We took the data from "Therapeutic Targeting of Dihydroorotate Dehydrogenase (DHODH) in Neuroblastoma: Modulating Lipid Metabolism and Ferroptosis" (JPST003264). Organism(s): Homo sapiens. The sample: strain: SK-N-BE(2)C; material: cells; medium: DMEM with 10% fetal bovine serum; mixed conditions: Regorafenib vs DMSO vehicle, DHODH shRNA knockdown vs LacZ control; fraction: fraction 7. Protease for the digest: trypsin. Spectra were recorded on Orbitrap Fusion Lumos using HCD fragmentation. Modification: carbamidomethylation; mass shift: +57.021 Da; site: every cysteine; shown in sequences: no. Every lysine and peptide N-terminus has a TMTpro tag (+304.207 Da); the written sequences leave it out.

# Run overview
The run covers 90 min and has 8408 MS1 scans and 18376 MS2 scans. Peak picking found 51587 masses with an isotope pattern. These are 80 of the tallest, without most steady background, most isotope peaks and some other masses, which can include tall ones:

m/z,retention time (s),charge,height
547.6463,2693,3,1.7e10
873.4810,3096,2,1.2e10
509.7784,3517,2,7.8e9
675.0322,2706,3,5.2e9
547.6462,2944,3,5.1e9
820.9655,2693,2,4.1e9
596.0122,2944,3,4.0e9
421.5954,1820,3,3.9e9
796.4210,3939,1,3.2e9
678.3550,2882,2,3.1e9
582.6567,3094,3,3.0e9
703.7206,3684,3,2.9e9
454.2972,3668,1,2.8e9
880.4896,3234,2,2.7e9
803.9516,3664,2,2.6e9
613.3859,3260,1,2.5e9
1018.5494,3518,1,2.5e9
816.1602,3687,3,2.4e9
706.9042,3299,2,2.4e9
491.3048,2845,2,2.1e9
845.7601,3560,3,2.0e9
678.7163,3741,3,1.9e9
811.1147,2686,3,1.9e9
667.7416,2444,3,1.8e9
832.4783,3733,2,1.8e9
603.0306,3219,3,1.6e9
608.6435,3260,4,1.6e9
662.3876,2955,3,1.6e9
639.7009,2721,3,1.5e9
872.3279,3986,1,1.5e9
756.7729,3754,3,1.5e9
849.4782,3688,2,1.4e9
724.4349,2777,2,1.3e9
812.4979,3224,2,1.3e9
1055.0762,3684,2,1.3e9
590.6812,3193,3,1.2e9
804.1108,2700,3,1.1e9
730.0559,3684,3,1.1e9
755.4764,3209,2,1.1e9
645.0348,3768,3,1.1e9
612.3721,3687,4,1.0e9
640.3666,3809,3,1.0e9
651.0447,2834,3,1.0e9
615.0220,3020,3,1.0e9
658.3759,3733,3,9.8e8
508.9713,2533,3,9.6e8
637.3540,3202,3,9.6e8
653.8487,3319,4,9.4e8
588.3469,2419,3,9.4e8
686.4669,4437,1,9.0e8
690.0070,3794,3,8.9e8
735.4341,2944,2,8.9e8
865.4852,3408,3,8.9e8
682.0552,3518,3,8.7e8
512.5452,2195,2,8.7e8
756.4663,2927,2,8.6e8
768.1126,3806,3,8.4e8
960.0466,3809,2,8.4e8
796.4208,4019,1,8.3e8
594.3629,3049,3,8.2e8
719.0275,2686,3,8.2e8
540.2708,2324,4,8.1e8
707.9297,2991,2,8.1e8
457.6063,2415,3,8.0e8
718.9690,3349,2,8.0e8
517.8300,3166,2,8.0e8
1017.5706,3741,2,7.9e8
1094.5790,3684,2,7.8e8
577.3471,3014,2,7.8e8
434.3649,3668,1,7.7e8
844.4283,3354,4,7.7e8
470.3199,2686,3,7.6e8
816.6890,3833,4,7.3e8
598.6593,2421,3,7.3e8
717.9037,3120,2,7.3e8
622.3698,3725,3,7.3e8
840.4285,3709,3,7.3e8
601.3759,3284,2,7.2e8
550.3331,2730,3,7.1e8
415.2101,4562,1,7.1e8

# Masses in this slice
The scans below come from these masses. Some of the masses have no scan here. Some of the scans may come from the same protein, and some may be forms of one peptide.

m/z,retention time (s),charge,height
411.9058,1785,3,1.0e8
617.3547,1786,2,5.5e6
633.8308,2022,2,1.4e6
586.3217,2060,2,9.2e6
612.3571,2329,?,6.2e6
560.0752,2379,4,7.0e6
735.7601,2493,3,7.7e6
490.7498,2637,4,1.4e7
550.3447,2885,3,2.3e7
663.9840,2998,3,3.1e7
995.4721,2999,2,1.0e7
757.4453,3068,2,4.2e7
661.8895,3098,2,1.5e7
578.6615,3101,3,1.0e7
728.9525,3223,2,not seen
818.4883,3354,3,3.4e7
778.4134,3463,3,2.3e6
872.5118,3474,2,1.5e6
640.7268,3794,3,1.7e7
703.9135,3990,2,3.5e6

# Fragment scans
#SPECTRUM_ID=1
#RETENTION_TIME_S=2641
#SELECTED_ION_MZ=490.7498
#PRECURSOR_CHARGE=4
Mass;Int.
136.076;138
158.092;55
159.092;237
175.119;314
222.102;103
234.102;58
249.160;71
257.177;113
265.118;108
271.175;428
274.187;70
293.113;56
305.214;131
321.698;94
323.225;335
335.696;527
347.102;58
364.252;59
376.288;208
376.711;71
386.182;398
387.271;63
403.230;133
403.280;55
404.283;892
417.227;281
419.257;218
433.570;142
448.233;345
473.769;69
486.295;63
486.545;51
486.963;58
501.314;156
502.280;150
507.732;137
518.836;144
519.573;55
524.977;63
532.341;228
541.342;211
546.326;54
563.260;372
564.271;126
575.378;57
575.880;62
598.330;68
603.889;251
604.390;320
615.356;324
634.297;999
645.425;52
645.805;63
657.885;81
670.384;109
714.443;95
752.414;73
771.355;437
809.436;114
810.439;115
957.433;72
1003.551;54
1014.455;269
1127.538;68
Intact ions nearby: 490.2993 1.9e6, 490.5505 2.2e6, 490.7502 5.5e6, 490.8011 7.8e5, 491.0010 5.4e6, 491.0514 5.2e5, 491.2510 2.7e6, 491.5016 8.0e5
Candidates, best first:
1) VHEYLGWHADCIR (secure)
From: Glutathione S-transferase theta-2B (GSTT2B, P0CG30) (or a close relative)
Peak labels: {"y1": 175.119, "y3": 448.233, "y4": 563.260, "y5": 634.297, "y6": 771.355, "y6^2+": 386.182, "y7": 957.433, "y8": 1014.455, "y8^2+": 507.732, "y9": 1127.538, "y9^2+": 564.271, "y10^2+": 645.805, "y12^3+": 519.573, "b1": 404.283, "b2": 541.342, "b2^2+": 271.175, "b3": 670.384, "b3^2+": 335.696, "b4^2+": 417.227, "b5^2+": 473.769, "b6": 1003.551, "b6^2+": 502.280, "y1-NH3": 158.092, "a1": 376.288, "EY-CO internal": 265.118, "EY internal": 293.113, "ADC internal": 347.102, "immonium Y": 136.076, "immonium W": 159.092, "cleaved tag": 305.214}

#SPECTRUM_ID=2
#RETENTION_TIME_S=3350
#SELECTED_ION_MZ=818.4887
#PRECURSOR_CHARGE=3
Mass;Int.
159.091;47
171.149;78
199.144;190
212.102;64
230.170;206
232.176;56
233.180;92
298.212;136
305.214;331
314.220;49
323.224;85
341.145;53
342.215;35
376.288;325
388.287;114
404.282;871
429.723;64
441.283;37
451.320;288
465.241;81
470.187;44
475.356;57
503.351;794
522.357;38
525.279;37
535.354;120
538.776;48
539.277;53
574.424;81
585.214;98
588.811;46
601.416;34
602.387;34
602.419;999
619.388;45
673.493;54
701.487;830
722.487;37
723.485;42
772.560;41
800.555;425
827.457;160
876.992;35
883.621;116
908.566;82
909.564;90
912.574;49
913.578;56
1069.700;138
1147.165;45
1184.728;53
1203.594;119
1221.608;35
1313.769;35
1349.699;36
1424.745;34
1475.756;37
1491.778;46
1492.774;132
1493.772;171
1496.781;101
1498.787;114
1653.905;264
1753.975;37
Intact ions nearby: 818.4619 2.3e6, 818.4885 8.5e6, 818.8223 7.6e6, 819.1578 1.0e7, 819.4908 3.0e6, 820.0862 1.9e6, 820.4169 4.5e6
Candidates, best first:
1) VVVVVPNEEDWKK (secure)
From: Heterogeneous nuclear ribonucleoprotein U-like protein 2 (HNRNPUL2, Q1KMD3)
Peak labels: {"y1": 451.320, "y2": 883.621, "y3": 1069.700, "y3^2+": 535.354, "y4": 1184.728, "y5": 1313.769, "y8": 1653.905, "y8^2+": 827.457, "y9^2+": 876.992, "b1": 404.282, "b2": 503.351, "b3": 602.419, "b4": 701.487, "b5": 800.555, "a1": 376.288, "a2": 475.356, "a3": 574.424, "a4": 673.493, "a5": 772.560, "VV-CO internal": 171.149, "VV internal": 199.144, "PN internal": 212.102, "VVV internal": 298.212, "PNE internal": 341.145, "PNEE internal": 470.187, "PNEED internal": 585.214, "WK internal": 619.388, "immonium W": 159.091, "cleaved tag": 305.214}

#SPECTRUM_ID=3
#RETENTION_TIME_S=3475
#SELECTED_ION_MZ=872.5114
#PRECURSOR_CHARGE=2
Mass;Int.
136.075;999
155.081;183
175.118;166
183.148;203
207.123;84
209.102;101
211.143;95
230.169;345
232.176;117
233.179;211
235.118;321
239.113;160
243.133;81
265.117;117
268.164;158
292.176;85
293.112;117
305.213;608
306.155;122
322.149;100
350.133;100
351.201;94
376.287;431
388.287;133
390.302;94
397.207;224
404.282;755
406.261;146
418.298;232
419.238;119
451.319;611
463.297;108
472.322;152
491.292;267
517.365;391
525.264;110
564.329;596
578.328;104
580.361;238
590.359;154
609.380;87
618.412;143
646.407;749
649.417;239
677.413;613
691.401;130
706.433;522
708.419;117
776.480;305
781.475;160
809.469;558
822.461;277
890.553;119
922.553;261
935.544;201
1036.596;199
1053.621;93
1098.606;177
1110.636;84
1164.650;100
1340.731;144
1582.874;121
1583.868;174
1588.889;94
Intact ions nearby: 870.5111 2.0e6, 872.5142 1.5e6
Candidates, best first:
1) VLEYLNQEK (secure)
From: Secretogranin-2 (SCG2, P13521)
Peak labels: {"y1": 451.319, "y2": 580.361, "y3": 708.419, "y4": 822.461, "y5": 935.544, "y6": 1098.606, "y8": 1340.731, "b1": 404.282, "b2": 517.365, "b3": 646.407, "b4": 809.469, "b5": 922.553, "b6": 1036.596, "b7": 1164.650, "a1": 376.287, "a3": 618.412, "a4": 781.475, "LE internal": 243.133, "EY-CO internal": 265.117, "EY internal": 293.112, "immonium Y": 136.075, "cleaved tag": 305.213}

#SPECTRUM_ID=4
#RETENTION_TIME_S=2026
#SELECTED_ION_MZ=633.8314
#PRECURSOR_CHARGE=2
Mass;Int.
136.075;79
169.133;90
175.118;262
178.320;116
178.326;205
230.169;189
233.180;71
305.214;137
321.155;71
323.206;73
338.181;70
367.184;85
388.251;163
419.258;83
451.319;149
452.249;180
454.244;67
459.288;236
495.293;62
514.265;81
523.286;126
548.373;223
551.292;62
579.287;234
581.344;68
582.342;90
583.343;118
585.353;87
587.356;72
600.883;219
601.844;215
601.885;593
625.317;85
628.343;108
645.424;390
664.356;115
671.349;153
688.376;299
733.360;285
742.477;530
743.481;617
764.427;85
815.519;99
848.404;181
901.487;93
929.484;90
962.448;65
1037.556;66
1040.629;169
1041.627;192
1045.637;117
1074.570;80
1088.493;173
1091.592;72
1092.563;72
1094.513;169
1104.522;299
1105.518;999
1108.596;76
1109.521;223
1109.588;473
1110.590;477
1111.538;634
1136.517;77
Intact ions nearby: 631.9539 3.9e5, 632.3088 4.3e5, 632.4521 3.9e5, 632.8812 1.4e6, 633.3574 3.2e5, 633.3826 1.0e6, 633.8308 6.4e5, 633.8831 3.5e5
Candidates, best first:
1) NCPGPVYR (secure)
From: ALK tyrosine kinase receptor (ALK, Q9UM73)
Peak labels: {"y1": 175.118, "y2": 338.181, "y6": 688.376, "y7": 848.404, "b1": 419.258, "b2": 579.287, "b4": 733.360, "b6": 929.484, "y2-NH3": 321.155, "y6-NH3": 671.349, "a2": 551.292, "a6": 901.487, "precursor-NH3^2+": 625.317, "immonium Y": 136.075, "cleaved tag": 305.214}

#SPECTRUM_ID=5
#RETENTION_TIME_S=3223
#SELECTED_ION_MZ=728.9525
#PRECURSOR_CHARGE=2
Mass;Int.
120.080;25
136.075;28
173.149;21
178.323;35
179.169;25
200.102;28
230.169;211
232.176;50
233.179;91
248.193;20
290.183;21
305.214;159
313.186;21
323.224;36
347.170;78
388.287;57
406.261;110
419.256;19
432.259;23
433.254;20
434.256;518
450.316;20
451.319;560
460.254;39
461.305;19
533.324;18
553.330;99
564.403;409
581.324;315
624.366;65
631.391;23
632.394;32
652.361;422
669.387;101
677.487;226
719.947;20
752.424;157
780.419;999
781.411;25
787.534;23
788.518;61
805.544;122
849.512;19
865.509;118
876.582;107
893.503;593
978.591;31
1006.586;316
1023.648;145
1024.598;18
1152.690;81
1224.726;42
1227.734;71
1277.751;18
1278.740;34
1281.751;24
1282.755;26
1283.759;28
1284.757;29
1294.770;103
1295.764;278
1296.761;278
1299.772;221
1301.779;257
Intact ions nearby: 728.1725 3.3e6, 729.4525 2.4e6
Candidates, best first:
1) EFAQIIK (probable)
From: Fumarate hydratase, mitochondrial (FH, P07954) (or a close relative)
Peak labels: {"y1": 451.319, "y2": 564.403, "y3": 677.487, "y4": 805.544, "y5": 876.582, "y6": 1023.648, "b1": 434.256, "b2": 581.324, "b3": 652.361, "b4": 780.419, "b5": 893.503, "b6": 1006.586, "y4-H2O": 787.534, "y4-NH3": 788.518, "a1": 406.261, "a2": 553.330, "a3": 624.366, "a4": 752.424, "a5": 865.509, "a6": 978.591, "precursor-H2O^2+": 719.947, "AQ internal": 200.102, "AQI internal": 313.186, "FAQ internal": 347.170, "FAQI internal": 460.254, "immonium F": 120.080, "cleaved tag": 305.214}

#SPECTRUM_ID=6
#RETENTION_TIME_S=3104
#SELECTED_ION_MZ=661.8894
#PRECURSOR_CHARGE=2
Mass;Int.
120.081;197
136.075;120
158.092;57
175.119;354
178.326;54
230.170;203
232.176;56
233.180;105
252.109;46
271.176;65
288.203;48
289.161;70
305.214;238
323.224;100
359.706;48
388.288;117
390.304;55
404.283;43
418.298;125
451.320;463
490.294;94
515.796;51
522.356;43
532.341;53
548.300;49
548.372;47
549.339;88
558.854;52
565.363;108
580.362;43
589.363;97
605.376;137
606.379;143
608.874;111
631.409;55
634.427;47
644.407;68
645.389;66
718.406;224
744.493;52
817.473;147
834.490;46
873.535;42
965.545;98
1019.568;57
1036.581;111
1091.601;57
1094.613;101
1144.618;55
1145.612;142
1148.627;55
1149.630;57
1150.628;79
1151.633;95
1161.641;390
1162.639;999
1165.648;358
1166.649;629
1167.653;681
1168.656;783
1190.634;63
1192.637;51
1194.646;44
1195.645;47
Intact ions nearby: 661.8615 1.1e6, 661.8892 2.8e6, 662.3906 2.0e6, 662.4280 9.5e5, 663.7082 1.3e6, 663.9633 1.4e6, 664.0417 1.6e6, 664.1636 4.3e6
Candidates, best first:
1) GQVEVFALR (secure)
From: Glutamate-rich WD repeat-containing protein 1 (GRWD1, Q9BQ67)
Peak labels: {"y1": 175.119, "y2": 288.203, "y5": 605.376, "b2": 490.294, "b3": 589.363, "b4": 718.406, "b5": 817.473, "y1-NH3": 158.092, "y2-NH3": 271.176, "immonium F": 120.081, "cleaved tag": 305.214}

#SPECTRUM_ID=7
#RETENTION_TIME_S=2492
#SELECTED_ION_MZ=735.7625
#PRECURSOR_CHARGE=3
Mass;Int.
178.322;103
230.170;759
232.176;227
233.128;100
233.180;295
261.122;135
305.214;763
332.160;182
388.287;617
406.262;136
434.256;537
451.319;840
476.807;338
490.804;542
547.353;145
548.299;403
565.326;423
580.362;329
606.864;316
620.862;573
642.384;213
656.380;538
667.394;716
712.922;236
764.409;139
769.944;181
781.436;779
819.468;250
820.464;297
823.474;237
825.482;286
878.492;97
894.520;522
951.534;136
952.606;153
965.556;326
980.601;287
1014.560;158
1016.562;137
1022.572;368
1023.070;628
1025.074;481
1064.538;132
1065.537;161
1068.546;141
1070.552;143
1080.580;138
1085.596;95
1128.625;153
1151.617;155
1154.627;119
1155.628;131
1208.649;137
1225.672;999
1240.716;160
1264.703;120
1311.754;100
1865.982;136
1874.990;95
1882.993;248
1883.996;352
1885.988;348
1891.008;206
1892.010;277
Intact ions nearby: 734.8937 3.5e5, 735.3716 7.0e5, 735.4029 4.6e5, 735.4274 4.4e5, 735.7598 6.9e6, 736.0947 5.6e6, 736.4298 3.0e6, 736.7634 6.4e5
Candidates, best first:
1) ENKPYALNSEK (secure)
From: Secretogranin-2 (SCG2, P13521)
Peak labels: {"y1": 451.319, "y2": 580.362, "y3": 667.394, "y4": 781.436, "y5": 894.520, "y6": 965.556, "y7": 1128.625, "y8": 1225.672, "b1": 434.256, "b2": 548.299, "b3": 980.601, "b3^2+": 490.804, "b5": 1240.716, "b5^2+": 620.862, "b6": 1311.754, "b6^2+": 656.380, "b7^2+": 712.922, "b8^2+": 769.944, "y4-NH3": 764.409, "y8-NH3": 1208.649, "a1": 406.262, "a3": 952.606, "PY-CO internal": 233.128, "PY internal": 261.122, "PYA internal": 332.160, "NK internal": 547.353, "cleaved tag": 305.214}

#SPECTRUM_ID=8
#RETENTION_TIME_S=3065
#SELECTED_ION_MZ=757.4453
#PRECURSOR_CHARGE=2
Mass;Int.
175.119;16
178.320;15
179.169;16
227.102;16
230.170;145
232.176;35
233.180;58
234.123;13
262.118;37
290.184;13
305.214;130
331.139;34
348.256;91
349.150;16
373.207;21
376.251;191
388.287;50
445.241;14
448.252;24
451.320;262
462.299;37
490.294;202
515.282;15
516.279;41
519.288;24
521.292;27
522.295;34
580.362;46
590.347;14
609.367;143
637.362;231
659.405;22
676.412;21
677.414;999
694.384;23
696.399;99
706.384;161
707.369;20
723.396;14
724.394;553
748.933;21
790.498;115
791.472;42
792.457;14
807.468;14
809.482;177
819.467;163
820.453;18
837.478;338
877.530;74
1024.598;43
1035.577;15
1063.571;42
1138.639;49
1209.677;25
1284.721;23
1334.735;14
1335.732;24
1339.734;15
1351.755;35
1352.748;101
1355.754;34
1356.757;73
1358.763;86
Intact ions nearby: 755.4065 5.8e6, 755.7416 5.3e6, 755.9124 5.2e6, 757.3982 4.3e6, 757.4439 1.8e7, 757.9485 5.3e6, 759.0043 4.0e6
Candidates, best first:
1) ANFSLPEK (secure)
From: Heterogeneous nuclear ribonucleoprotein U-like protein 2 (HNRNPUL2, Q1KMD3)
Peak labels: {"y1": 451.320, "y2": 580.362, "y3": 677.414, "y4": 790.498, "y5": 877.530, "y6": 1024.598, "y7": 1138.639, "b1": 376.251, "b2": 490.294, "b3": 637.362, "b4": 724.394, "b5": 837.478, "b7": 1063.571, "y3-H2O": 659.405, "b4-H2O": 706.384, "b4-NH3": 707.369, "b5-H2O": 819.467, "b5-NH3": 820.453, "a1": 348.256, "a2": 462.299, "a3": 609.367, "a4": 696.399, "a5": 809.482, "a7": 1035.577, "precursor-NH3^2+": 748.933, "PE internal": 227.102, "NF-CO internal": 234.123, "NF internal": 262.118, "NFS-H2O internal": 331.139, "NFS internal": 349.150, "FSLP internal": 445.241, "cleaved tag": 305.214}

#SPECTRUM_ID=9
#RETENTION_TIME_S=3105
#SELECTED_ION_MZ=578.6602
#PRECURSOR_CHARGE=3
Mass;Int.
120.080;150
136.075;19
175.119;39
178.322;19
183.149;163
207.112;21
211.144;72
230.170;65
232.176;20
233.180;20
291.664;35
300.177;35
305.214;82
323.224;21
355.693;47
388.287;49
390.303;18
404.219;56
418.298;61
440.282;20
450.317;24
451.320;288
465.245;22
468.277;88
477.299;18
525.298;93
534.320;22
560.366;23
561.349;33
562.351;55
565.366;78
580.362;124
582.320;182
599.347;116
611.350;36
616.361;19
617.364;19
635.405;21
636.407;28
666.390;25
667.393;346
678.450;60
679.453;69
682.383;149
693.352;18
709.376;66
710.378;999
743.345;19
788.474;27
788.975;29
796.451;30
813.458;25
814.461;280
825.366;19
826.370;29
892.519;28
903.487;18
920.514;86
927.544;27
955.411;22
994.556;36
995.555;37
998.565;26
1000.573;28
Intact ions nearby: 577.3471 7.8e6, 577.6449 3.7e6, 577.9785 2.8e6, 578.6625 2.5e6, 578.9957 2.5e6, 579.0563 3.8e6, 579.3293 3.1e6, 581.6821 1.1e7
Candidates, best first:
1) YGGQPLFSEK (secure)
From: Heterogeneous nuclear ribonucleoprotein U-like protein 2 (HNRNPUL2, Q1KMD3)
Peak labels: {"y1": 451.320, "y2": 580.362, "y3": 667.393, "y4": 814.461, "y5": 927.544, "b1": 468.277, "b2": 525.298, "b3": 582.320, "b4": 710.378, "b6": 920.514, "y2-H2O": 562.351, "y4-H2O": 796.451, "b4-NH3": 693.352, "b6-NH3": 903.487, "a1": 440.282, "a4": 682.383, "a6": 892.519, "PL-CO internal": 183.149, "PL internal": 211.144, "immonium F": 120.080, "immonium Y": 136.075, "cleaved tag": 305.214}

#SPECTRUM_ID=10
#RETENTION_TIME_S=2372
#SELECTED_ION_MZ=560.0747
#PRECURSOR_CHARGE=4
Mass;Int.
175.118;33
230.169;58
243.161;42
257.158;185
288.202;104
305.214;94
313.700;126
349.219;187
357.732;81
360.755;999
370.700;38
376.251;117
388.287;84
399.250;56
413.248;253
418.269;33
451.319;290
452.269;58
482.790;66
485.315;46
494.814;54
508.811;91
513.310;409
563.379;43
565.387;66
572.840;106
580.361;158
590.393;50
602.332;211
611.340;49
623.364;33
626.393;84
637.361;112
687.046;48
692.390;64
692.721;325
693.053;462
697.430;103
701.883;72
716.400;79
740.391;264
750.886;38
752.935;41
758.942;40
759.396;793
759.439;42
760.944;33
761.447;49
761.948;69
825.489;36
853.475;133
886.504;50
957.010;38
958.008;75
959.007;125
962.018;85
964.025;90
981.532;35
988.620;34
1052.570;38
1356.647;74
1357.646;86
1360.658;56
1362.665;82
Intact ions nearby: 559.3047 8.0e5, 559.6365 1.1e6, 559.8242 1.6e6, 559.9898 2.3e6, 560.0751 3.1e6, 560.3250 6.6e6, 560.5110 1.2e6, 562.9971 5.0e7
Candidates, best first:
1) RSGQLGIQEEDLRK (secure)
From: Secretogranin-2 (SCG2, P13521)
Peak labels: {"y1": 451.319, "y3^2+": 360.755, "y4^2+": 418.269, "y5^2+": 482.790, "y7^2+": 611.340, "y10^2+": 752.935, "b6^2+": 452.269, "b7^2+": 508.811, "b8^2+": 572.840, "b9^2+": 637.361, "b10^2+": 701.883, "b11^2+": 759.396, "y2-NH3": 590.393, "y7-H2O^2+": 602.332, "b4-NH3": 716.400, "b6-NH3": 886.504, "b11-NH3^2+": 750.886, "cleaved tag": 305.214}
Probably mixed in: AHIAQLCEK, charge 3, m/z 559.99; its peaks: b2 513.310, y2 580.361, b3 626.393, b4 697.430, y3 740.391, b5 825.489, y4 853.475, y5 981.532, y6 1052.570

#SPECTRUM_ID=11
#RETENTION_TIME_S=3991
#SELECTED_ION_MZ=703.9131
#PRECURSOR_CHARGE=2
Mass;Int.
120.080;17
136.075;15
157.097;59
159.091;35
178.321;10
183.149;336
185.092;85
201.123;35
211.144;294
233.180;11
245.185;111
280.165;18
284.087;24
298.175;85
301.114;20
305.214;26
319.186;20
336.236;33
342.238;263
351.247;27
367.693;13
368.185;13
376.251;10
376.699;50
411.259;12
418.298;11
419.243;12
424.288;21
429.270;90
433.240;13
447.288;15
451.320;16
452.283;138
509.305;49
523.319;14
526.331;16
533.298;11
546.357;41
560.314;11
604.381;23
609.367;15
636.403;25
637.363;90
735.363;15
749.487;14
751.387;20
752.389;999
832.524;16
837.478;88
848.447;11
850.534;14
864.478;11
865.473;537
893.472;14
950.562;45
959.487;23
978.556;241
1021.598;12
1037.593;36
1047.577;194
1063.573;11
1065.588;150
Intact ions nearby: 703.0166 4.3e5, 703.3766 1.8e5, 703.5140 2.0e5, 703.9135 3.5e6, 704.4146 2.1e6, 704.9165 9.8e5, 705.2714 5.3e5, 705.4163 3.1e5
Candidates, best first:
1) FGQDIISPLL (secure)
From: Sec1 family domain-containing protein 1 (SCFD1, Q8WVM8)
Peak labels: {"y2": 245.185, "y3": 342.238, "y4": 429.270, "b1": 452.283, "b2": 509.305, "b3": 637.363, "b4": 752.389, "b5": 865.473, "b6": 978.556, "b7": 1065.588, "y4-H2O": 411.259, "b4-NH3": 735.363, "b5-NH3": 848.447, "b7-H2O": 1047.577, "a1": 424.288, "a3": 609.367, "a5": 837.478, "a6": 950.562, "a7": 1037.593, "SP-CO internal": 157.097, "PL-CO internal": 183.149, "SP internal": 185.092, "IS internal": 201.123, "PL internal": 211.144, "ISP-H2O internal": 280.165, "ISP internal": 298.175, "GQD internal": 301.114, "immonium F": 120.080, "cleaved tag": 305.214}

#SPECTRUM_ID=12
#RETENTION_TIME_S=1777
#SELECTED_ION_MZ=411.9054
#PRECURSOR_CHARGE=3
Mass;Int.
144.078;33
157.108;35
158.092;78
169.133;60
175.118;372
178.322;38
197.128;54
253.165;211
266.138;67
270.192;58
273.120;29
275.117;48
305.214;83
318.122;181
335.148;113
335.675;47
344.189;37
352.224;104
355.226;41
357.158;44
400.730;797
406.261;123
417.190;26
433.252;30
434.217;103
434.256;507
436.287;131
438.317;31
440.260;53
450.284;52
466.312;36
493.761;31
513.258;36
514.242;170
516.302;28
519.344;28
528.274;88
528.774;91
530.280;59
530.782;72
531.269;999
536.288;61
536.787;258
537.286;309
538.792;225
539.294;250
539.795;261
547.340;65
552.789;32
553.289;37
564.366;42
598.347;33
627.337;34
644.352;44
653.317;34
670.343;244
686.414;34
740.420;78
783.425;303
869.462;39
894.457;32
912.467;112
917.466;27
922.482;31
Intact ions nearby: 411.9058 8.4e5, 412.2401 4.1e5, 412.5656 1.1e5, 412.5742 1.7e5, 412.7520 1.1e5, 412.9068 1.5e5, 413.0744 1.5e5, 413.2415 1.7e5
Candidates, best first:
1) EIRPVCR (secure)
From: Spliceosome RNA helicase DDX39B (DDX39B, Q13838)
Peak labels: {"y1": 175.118, "y2": 335.148, "y3": 434.217, "y4": 531.269, "y4^2+": 266.138, "y5^2+": 344.189, "y6^2+": 400.730, "b1": 434.256, "b2": 547.340, "b3^2+": 352.224, "b5^2+": 450.284, "y1-H2O": 157.108, "y1-NH3": 158.092, "y2-NH3": 318.122, "y3-NH3": 417.190, "y4-H2O": 513.258, "y4-NH3": 514.242, "y5-NH3": 670.343, "y5-NH3^2+": 335.675, "y6-NH3": 783.425, "b3-NH3": 686.414, "a1": 406.261, "a2": 519.344, "PV-CO internal": 169.133, "PV internal": 197.128, "IR internal": 270.192, "PVC internal": 357.158, "IRPV internal": 466.312, "cleaved tag": 305.214}

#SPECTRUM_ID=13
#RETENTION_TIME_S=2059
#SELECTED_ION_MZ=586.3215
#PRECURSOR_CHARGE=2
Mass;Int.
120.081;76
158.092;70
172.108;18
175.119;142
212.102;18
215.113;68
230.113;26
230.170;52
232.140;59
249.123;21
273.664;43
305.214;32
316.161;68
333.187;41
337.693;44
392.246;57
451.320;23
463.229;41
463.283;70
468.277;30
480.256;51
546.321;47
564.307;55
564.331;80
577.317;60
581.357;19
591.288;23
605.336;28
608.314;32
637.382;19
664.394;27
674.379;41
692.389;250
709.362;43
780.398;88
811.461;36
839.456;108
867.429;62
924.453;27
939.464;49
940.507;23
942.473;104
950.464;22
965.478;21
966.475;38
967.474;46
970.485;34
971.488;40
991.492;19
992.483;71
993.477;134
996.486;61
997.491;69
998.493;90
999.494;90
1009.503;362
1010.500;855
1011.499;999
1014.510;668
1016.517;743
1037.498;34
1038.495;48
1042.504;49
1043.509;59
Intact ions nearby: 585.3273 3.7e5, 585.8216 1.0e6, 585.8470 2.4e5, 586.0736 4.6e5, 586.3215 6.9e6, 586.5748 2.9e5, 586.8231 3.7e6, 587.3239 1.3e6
Candidates, best first:
1) SATQFTGR (secure)
From: NAD(P)H-hydrate epimerase (NAXE, Q8NCW5)
Peak labels: {"y1": 175.119, "y2": 232.140, "y3": 333.187, "y4": 480.256, "y5": 608.314, "y6": 709.362, "y7": 780.398, "b1": 392.246, "b2": 463.283, "b3": 564.331, "b4": 692.389, "b5": 839.456, "b6": 940.507, "y1-NH3": 158.092, "y2-NH3": 215.113, "y3-NH3": 316.161, "y4-NH3": 463.229, "y5-NH3": 591.288, "b3-H2O": 546.321, "b4-H2O": 674.379, "a4": 664.394, "a5": 811.461, "precursor-H2O^2+": 577.317, "immonium F": 120.081, "cleaved tag": 305.214}

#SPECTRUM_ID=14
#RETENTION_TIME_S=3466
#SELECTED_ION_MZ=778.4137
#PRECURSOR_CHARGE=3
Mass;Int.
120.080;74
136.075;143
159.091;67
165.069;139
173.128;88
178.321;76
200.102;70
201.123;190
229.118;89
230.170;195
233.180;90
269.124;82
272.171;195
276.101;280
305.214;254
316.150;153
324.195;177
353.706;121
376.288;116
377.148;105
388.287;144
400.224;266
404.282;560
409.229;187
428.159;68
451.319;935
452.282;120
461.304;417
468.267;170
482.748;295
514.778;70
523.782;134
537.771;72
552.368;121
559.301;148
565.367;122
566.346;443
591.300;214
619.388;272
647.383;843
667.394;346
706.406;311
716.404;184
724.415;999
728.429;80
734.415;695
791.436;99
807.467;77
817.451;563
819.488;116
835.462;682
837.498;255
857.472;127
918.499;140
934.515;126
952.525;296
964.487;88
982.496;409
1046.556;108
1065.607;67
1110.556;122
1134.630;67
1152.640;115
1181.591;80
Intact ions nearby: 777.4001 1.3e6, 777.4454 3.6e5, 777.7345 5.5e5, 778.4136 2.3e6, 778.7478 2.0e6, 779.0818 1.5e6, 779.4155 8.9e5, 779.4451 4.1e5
Candidates, best first:
1) VGWSTM[Oxidation]QASLDLGTDK (secure)
From: ATP-dependent RNA helicase DDX1 (DDX1, Q92499)
Peak labels: {"y1": 451.319, "y2": 566.346, "y3": 667.394, "y4": 724.415, "y5": 837.498, "y6": 952.525, "y7": 1065.607, "y8": 1152.640, "b1": 404.282, "b2": 461.304, "b3": 647.383, "b4": 734.415, "b5": 835.462, "b6": 982.496, "b7": 1110.556, "b8": 1181.591, "y4-H2O": 706.406, "y4-H2O^2+": 353.706, "y5-H2O": 819.488, "y6-H2O": 934.515, "y8-H2O": 1134.630, "b4-H2O": 716.404, "b5-H2O": 817.451, "b6-CH4SO": 918.499, "b6-H2O": 964.487, "b7-CH4SO": 1046.556, "a1": 376.288, "a3": 619.388, "a5": 807.467, "SL-CO internal": 173.128, "QA internal": 200.102, "SL internal": 201.123, "LD internal": 229.118, "M[Oxidation]Q internal": 276.101, "SLD internal": 316.150, "TM[Oxidation]Q internal": 377.148, "immonium W": 159.091, "cleaved tag": 305.214}

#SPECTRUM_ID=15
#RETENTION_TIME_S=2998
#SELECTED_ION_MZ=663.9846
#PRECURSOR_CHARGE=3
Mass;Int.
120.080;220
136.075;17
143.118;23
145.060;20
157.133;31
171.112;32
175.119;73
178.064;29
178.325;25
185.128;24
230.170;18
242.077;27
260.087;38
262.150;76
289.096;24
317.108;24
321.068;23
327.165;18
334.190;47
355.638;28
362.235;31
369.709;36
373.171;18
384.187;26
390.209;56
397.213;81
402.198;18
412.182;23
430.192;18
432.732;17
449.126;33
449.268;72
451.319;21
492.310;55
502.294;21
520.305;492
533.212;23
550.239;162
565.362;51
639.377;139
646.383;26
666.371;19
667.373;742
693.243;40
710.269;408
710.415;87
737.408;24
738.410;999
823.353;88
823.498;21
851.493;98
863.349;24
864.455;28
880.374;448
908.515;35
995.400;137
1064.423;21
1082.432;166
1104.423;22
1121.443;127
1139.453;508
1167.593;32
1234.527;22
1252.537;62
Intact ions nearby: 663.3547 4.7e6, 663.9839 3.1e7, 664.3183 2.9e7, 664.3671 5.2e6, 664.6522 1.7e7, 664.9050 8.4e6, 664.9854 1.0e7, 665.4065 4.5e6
Candidates, best first:
1) GSAFAIGSDGLCCQSR (secure)
From: ATP-dependent RNA helicase DDX1 (DDX1, Q92499)
Peak labels: {"y1": 175.119, "y2": 262.150, "y3": 390.209, "y4": 550.239, "y5": 710.269, "y5^2+": 355.638, "y6": 823.353, "y6^2+": 412.182, "y7": 880.374, "y8": 995.400, "y9": 1082.432, "y10": 1139.453, "y11": 1252.537, "b1": 362.235, "b2": 449.268, "b3": 520.305, "b4": 667.373, "b5": 738.410, "b6": 851.493, "b7": 908.515, "b10": 1167.593, "y4-NH3": 533.212, "y5-NH3": 693.243, "y7-NH3": 863.349, "y9-H2O": 1064.423, "y10-H2O": 1121.443, "y11-H2O": 1234.527, "b3-H2O": 502.294, "a3": 492.310, "a4": 639.377, "a5": 710.415, "a6": 823.498, "IG-CO internal": 143.118, "GS internal": 145.060, "AI-CO internal": 157.133, "IG internal": 171.112, "AI internal": 185.128, "GSD-H2O internal": 242.077, "GSD internal": 260.087, "CQ internal": 289.096, "GSDG internal": 317.108, "CC internal": 321.068, "IGSD internal": 373.171, "CCQ internal": 449.126, "immonium F": 120.080}

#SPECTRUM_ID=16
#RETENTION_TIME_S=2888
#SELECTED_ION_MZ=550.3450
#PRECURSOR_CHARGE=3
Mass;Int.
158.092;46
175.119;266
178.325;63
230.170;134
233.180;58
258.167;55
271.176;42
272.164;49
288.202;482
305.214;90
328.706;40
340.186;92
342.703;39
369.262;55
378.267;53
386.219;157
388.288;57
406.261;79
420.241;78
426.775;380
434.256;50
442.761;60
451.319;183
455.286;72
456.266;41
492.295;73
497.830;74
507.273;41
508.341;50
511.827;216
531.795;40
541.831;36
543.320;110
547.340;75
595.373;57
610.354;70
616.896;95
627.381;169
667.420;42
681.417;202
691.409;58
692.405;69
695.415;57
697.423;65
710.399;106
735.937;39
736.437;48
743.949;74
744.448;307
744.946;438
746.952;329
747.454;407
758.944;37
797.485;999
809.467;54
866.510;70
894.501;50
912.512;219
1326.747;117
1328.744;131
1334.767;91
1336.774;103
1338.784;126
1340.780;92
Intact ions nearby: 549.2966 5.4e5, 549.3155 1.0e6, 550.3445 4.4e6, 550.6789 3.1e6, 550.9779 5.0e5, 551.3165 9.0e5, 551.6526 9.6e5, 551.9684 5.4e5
Candidates, best first:
1) KN[Deamidated]GIPLELR (secure)
From: Glutathione S-transferase theta-2B (GSTT2B, P0CG30) (or a close relative)
Peak labels: {"y1": 175.119, "y2": 288.202, "y5": 627.381, "y7": 797.485, "y8": 912.512, "b1^2+": 369.262, "b2^2+": 426.775, "b3^2+": 455.286, "b4^2+": 511.827, "b6^2+": 616.896, "b7^2+": 681.417, "y1-NH3": 158.092, "y2-NH3": 271.176, "y5-NH3": 610.354, "y8-H2O": 894.501, "PLE internal": 340.186, "cleaved tag": 305.214}

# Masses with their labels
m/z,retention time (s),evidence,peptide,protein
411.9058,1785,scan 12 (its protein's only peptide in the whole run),EIRPVCR,DDX39B (rests on one peptide)
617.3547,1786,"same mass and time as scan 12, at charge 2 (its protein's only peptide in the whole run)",EIRPVCR,DDX39B (rests on one peptide)
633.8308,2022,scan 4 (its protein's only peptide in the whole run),NCPGPVYR,ALK (rests on one peptide)
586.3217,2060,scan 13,SATQFTGR,NAXE
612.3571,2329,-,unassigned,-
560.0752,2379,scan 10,RSGQLGIQEEDLRK,SCG2
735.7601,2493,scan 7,ENKPYALNSEK,SCG2
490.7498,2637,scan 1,VHEYLGWHADCIR,GSTT2B (or a close relative)
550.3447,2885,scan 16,KN[Deamidated]GIPLELR,GSTT2B (or a close relative)
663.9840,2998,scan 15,GSAFAIGSDGLCCQSR,DDX1
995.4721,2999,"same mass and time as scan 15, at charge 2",GSAFAIGSDGLCCQSR,DDX1
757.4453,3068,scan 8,ANFSLPEK,HNRNPUL2
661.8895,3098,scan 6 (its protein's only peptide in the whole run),GQVEVFALR,GRWD1 (rests on one peptide)
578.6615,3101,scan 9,YGGQPLFSEK,HNRNPUL2
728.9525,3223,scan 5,EFAQIIK,FH (or a close relative)
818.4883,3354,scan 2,VVVVVPNEEDWKK,HNRNPUL2
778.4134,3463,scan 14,VGWSTM[Oxidation]QASLDLGTDK,DDX1
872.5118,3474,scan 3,VLEYLNQEK,SCG2
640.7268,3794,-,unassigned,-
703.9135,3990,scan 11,FGQDIISPLL,SCFD1

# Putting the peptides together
- Scans 1 and 16: 2 peptides of Glutathione S-transferase theta-2B (GSTT2B, P0CG30). These scans cover residues 23-31 and 95-107 of its 244 residues. Each could also come from a close relative.
- Scans 2, 8 and 9: 3 peptides of Heterogeneous nuclear ribonucleoprotein U-like protein 2 (HNRNPUL2, Q1KMD3). These scans cover residues 264-273, 559-571 and 594-601 of its 747 residues.
- Scans 3, 7 and 10: 3 peptides of Secretogranin-2 (SCG2, P13521). These scans cover residues 131-141, 284-297 and 593-601 of its 617 residues.
- Scans 14 and 15: 2 peptides of ATP-dependent RNA helicase DDX1 (DDX1, Q92499). These scans cover residues 99-114 and 147-162 of its 740 residues.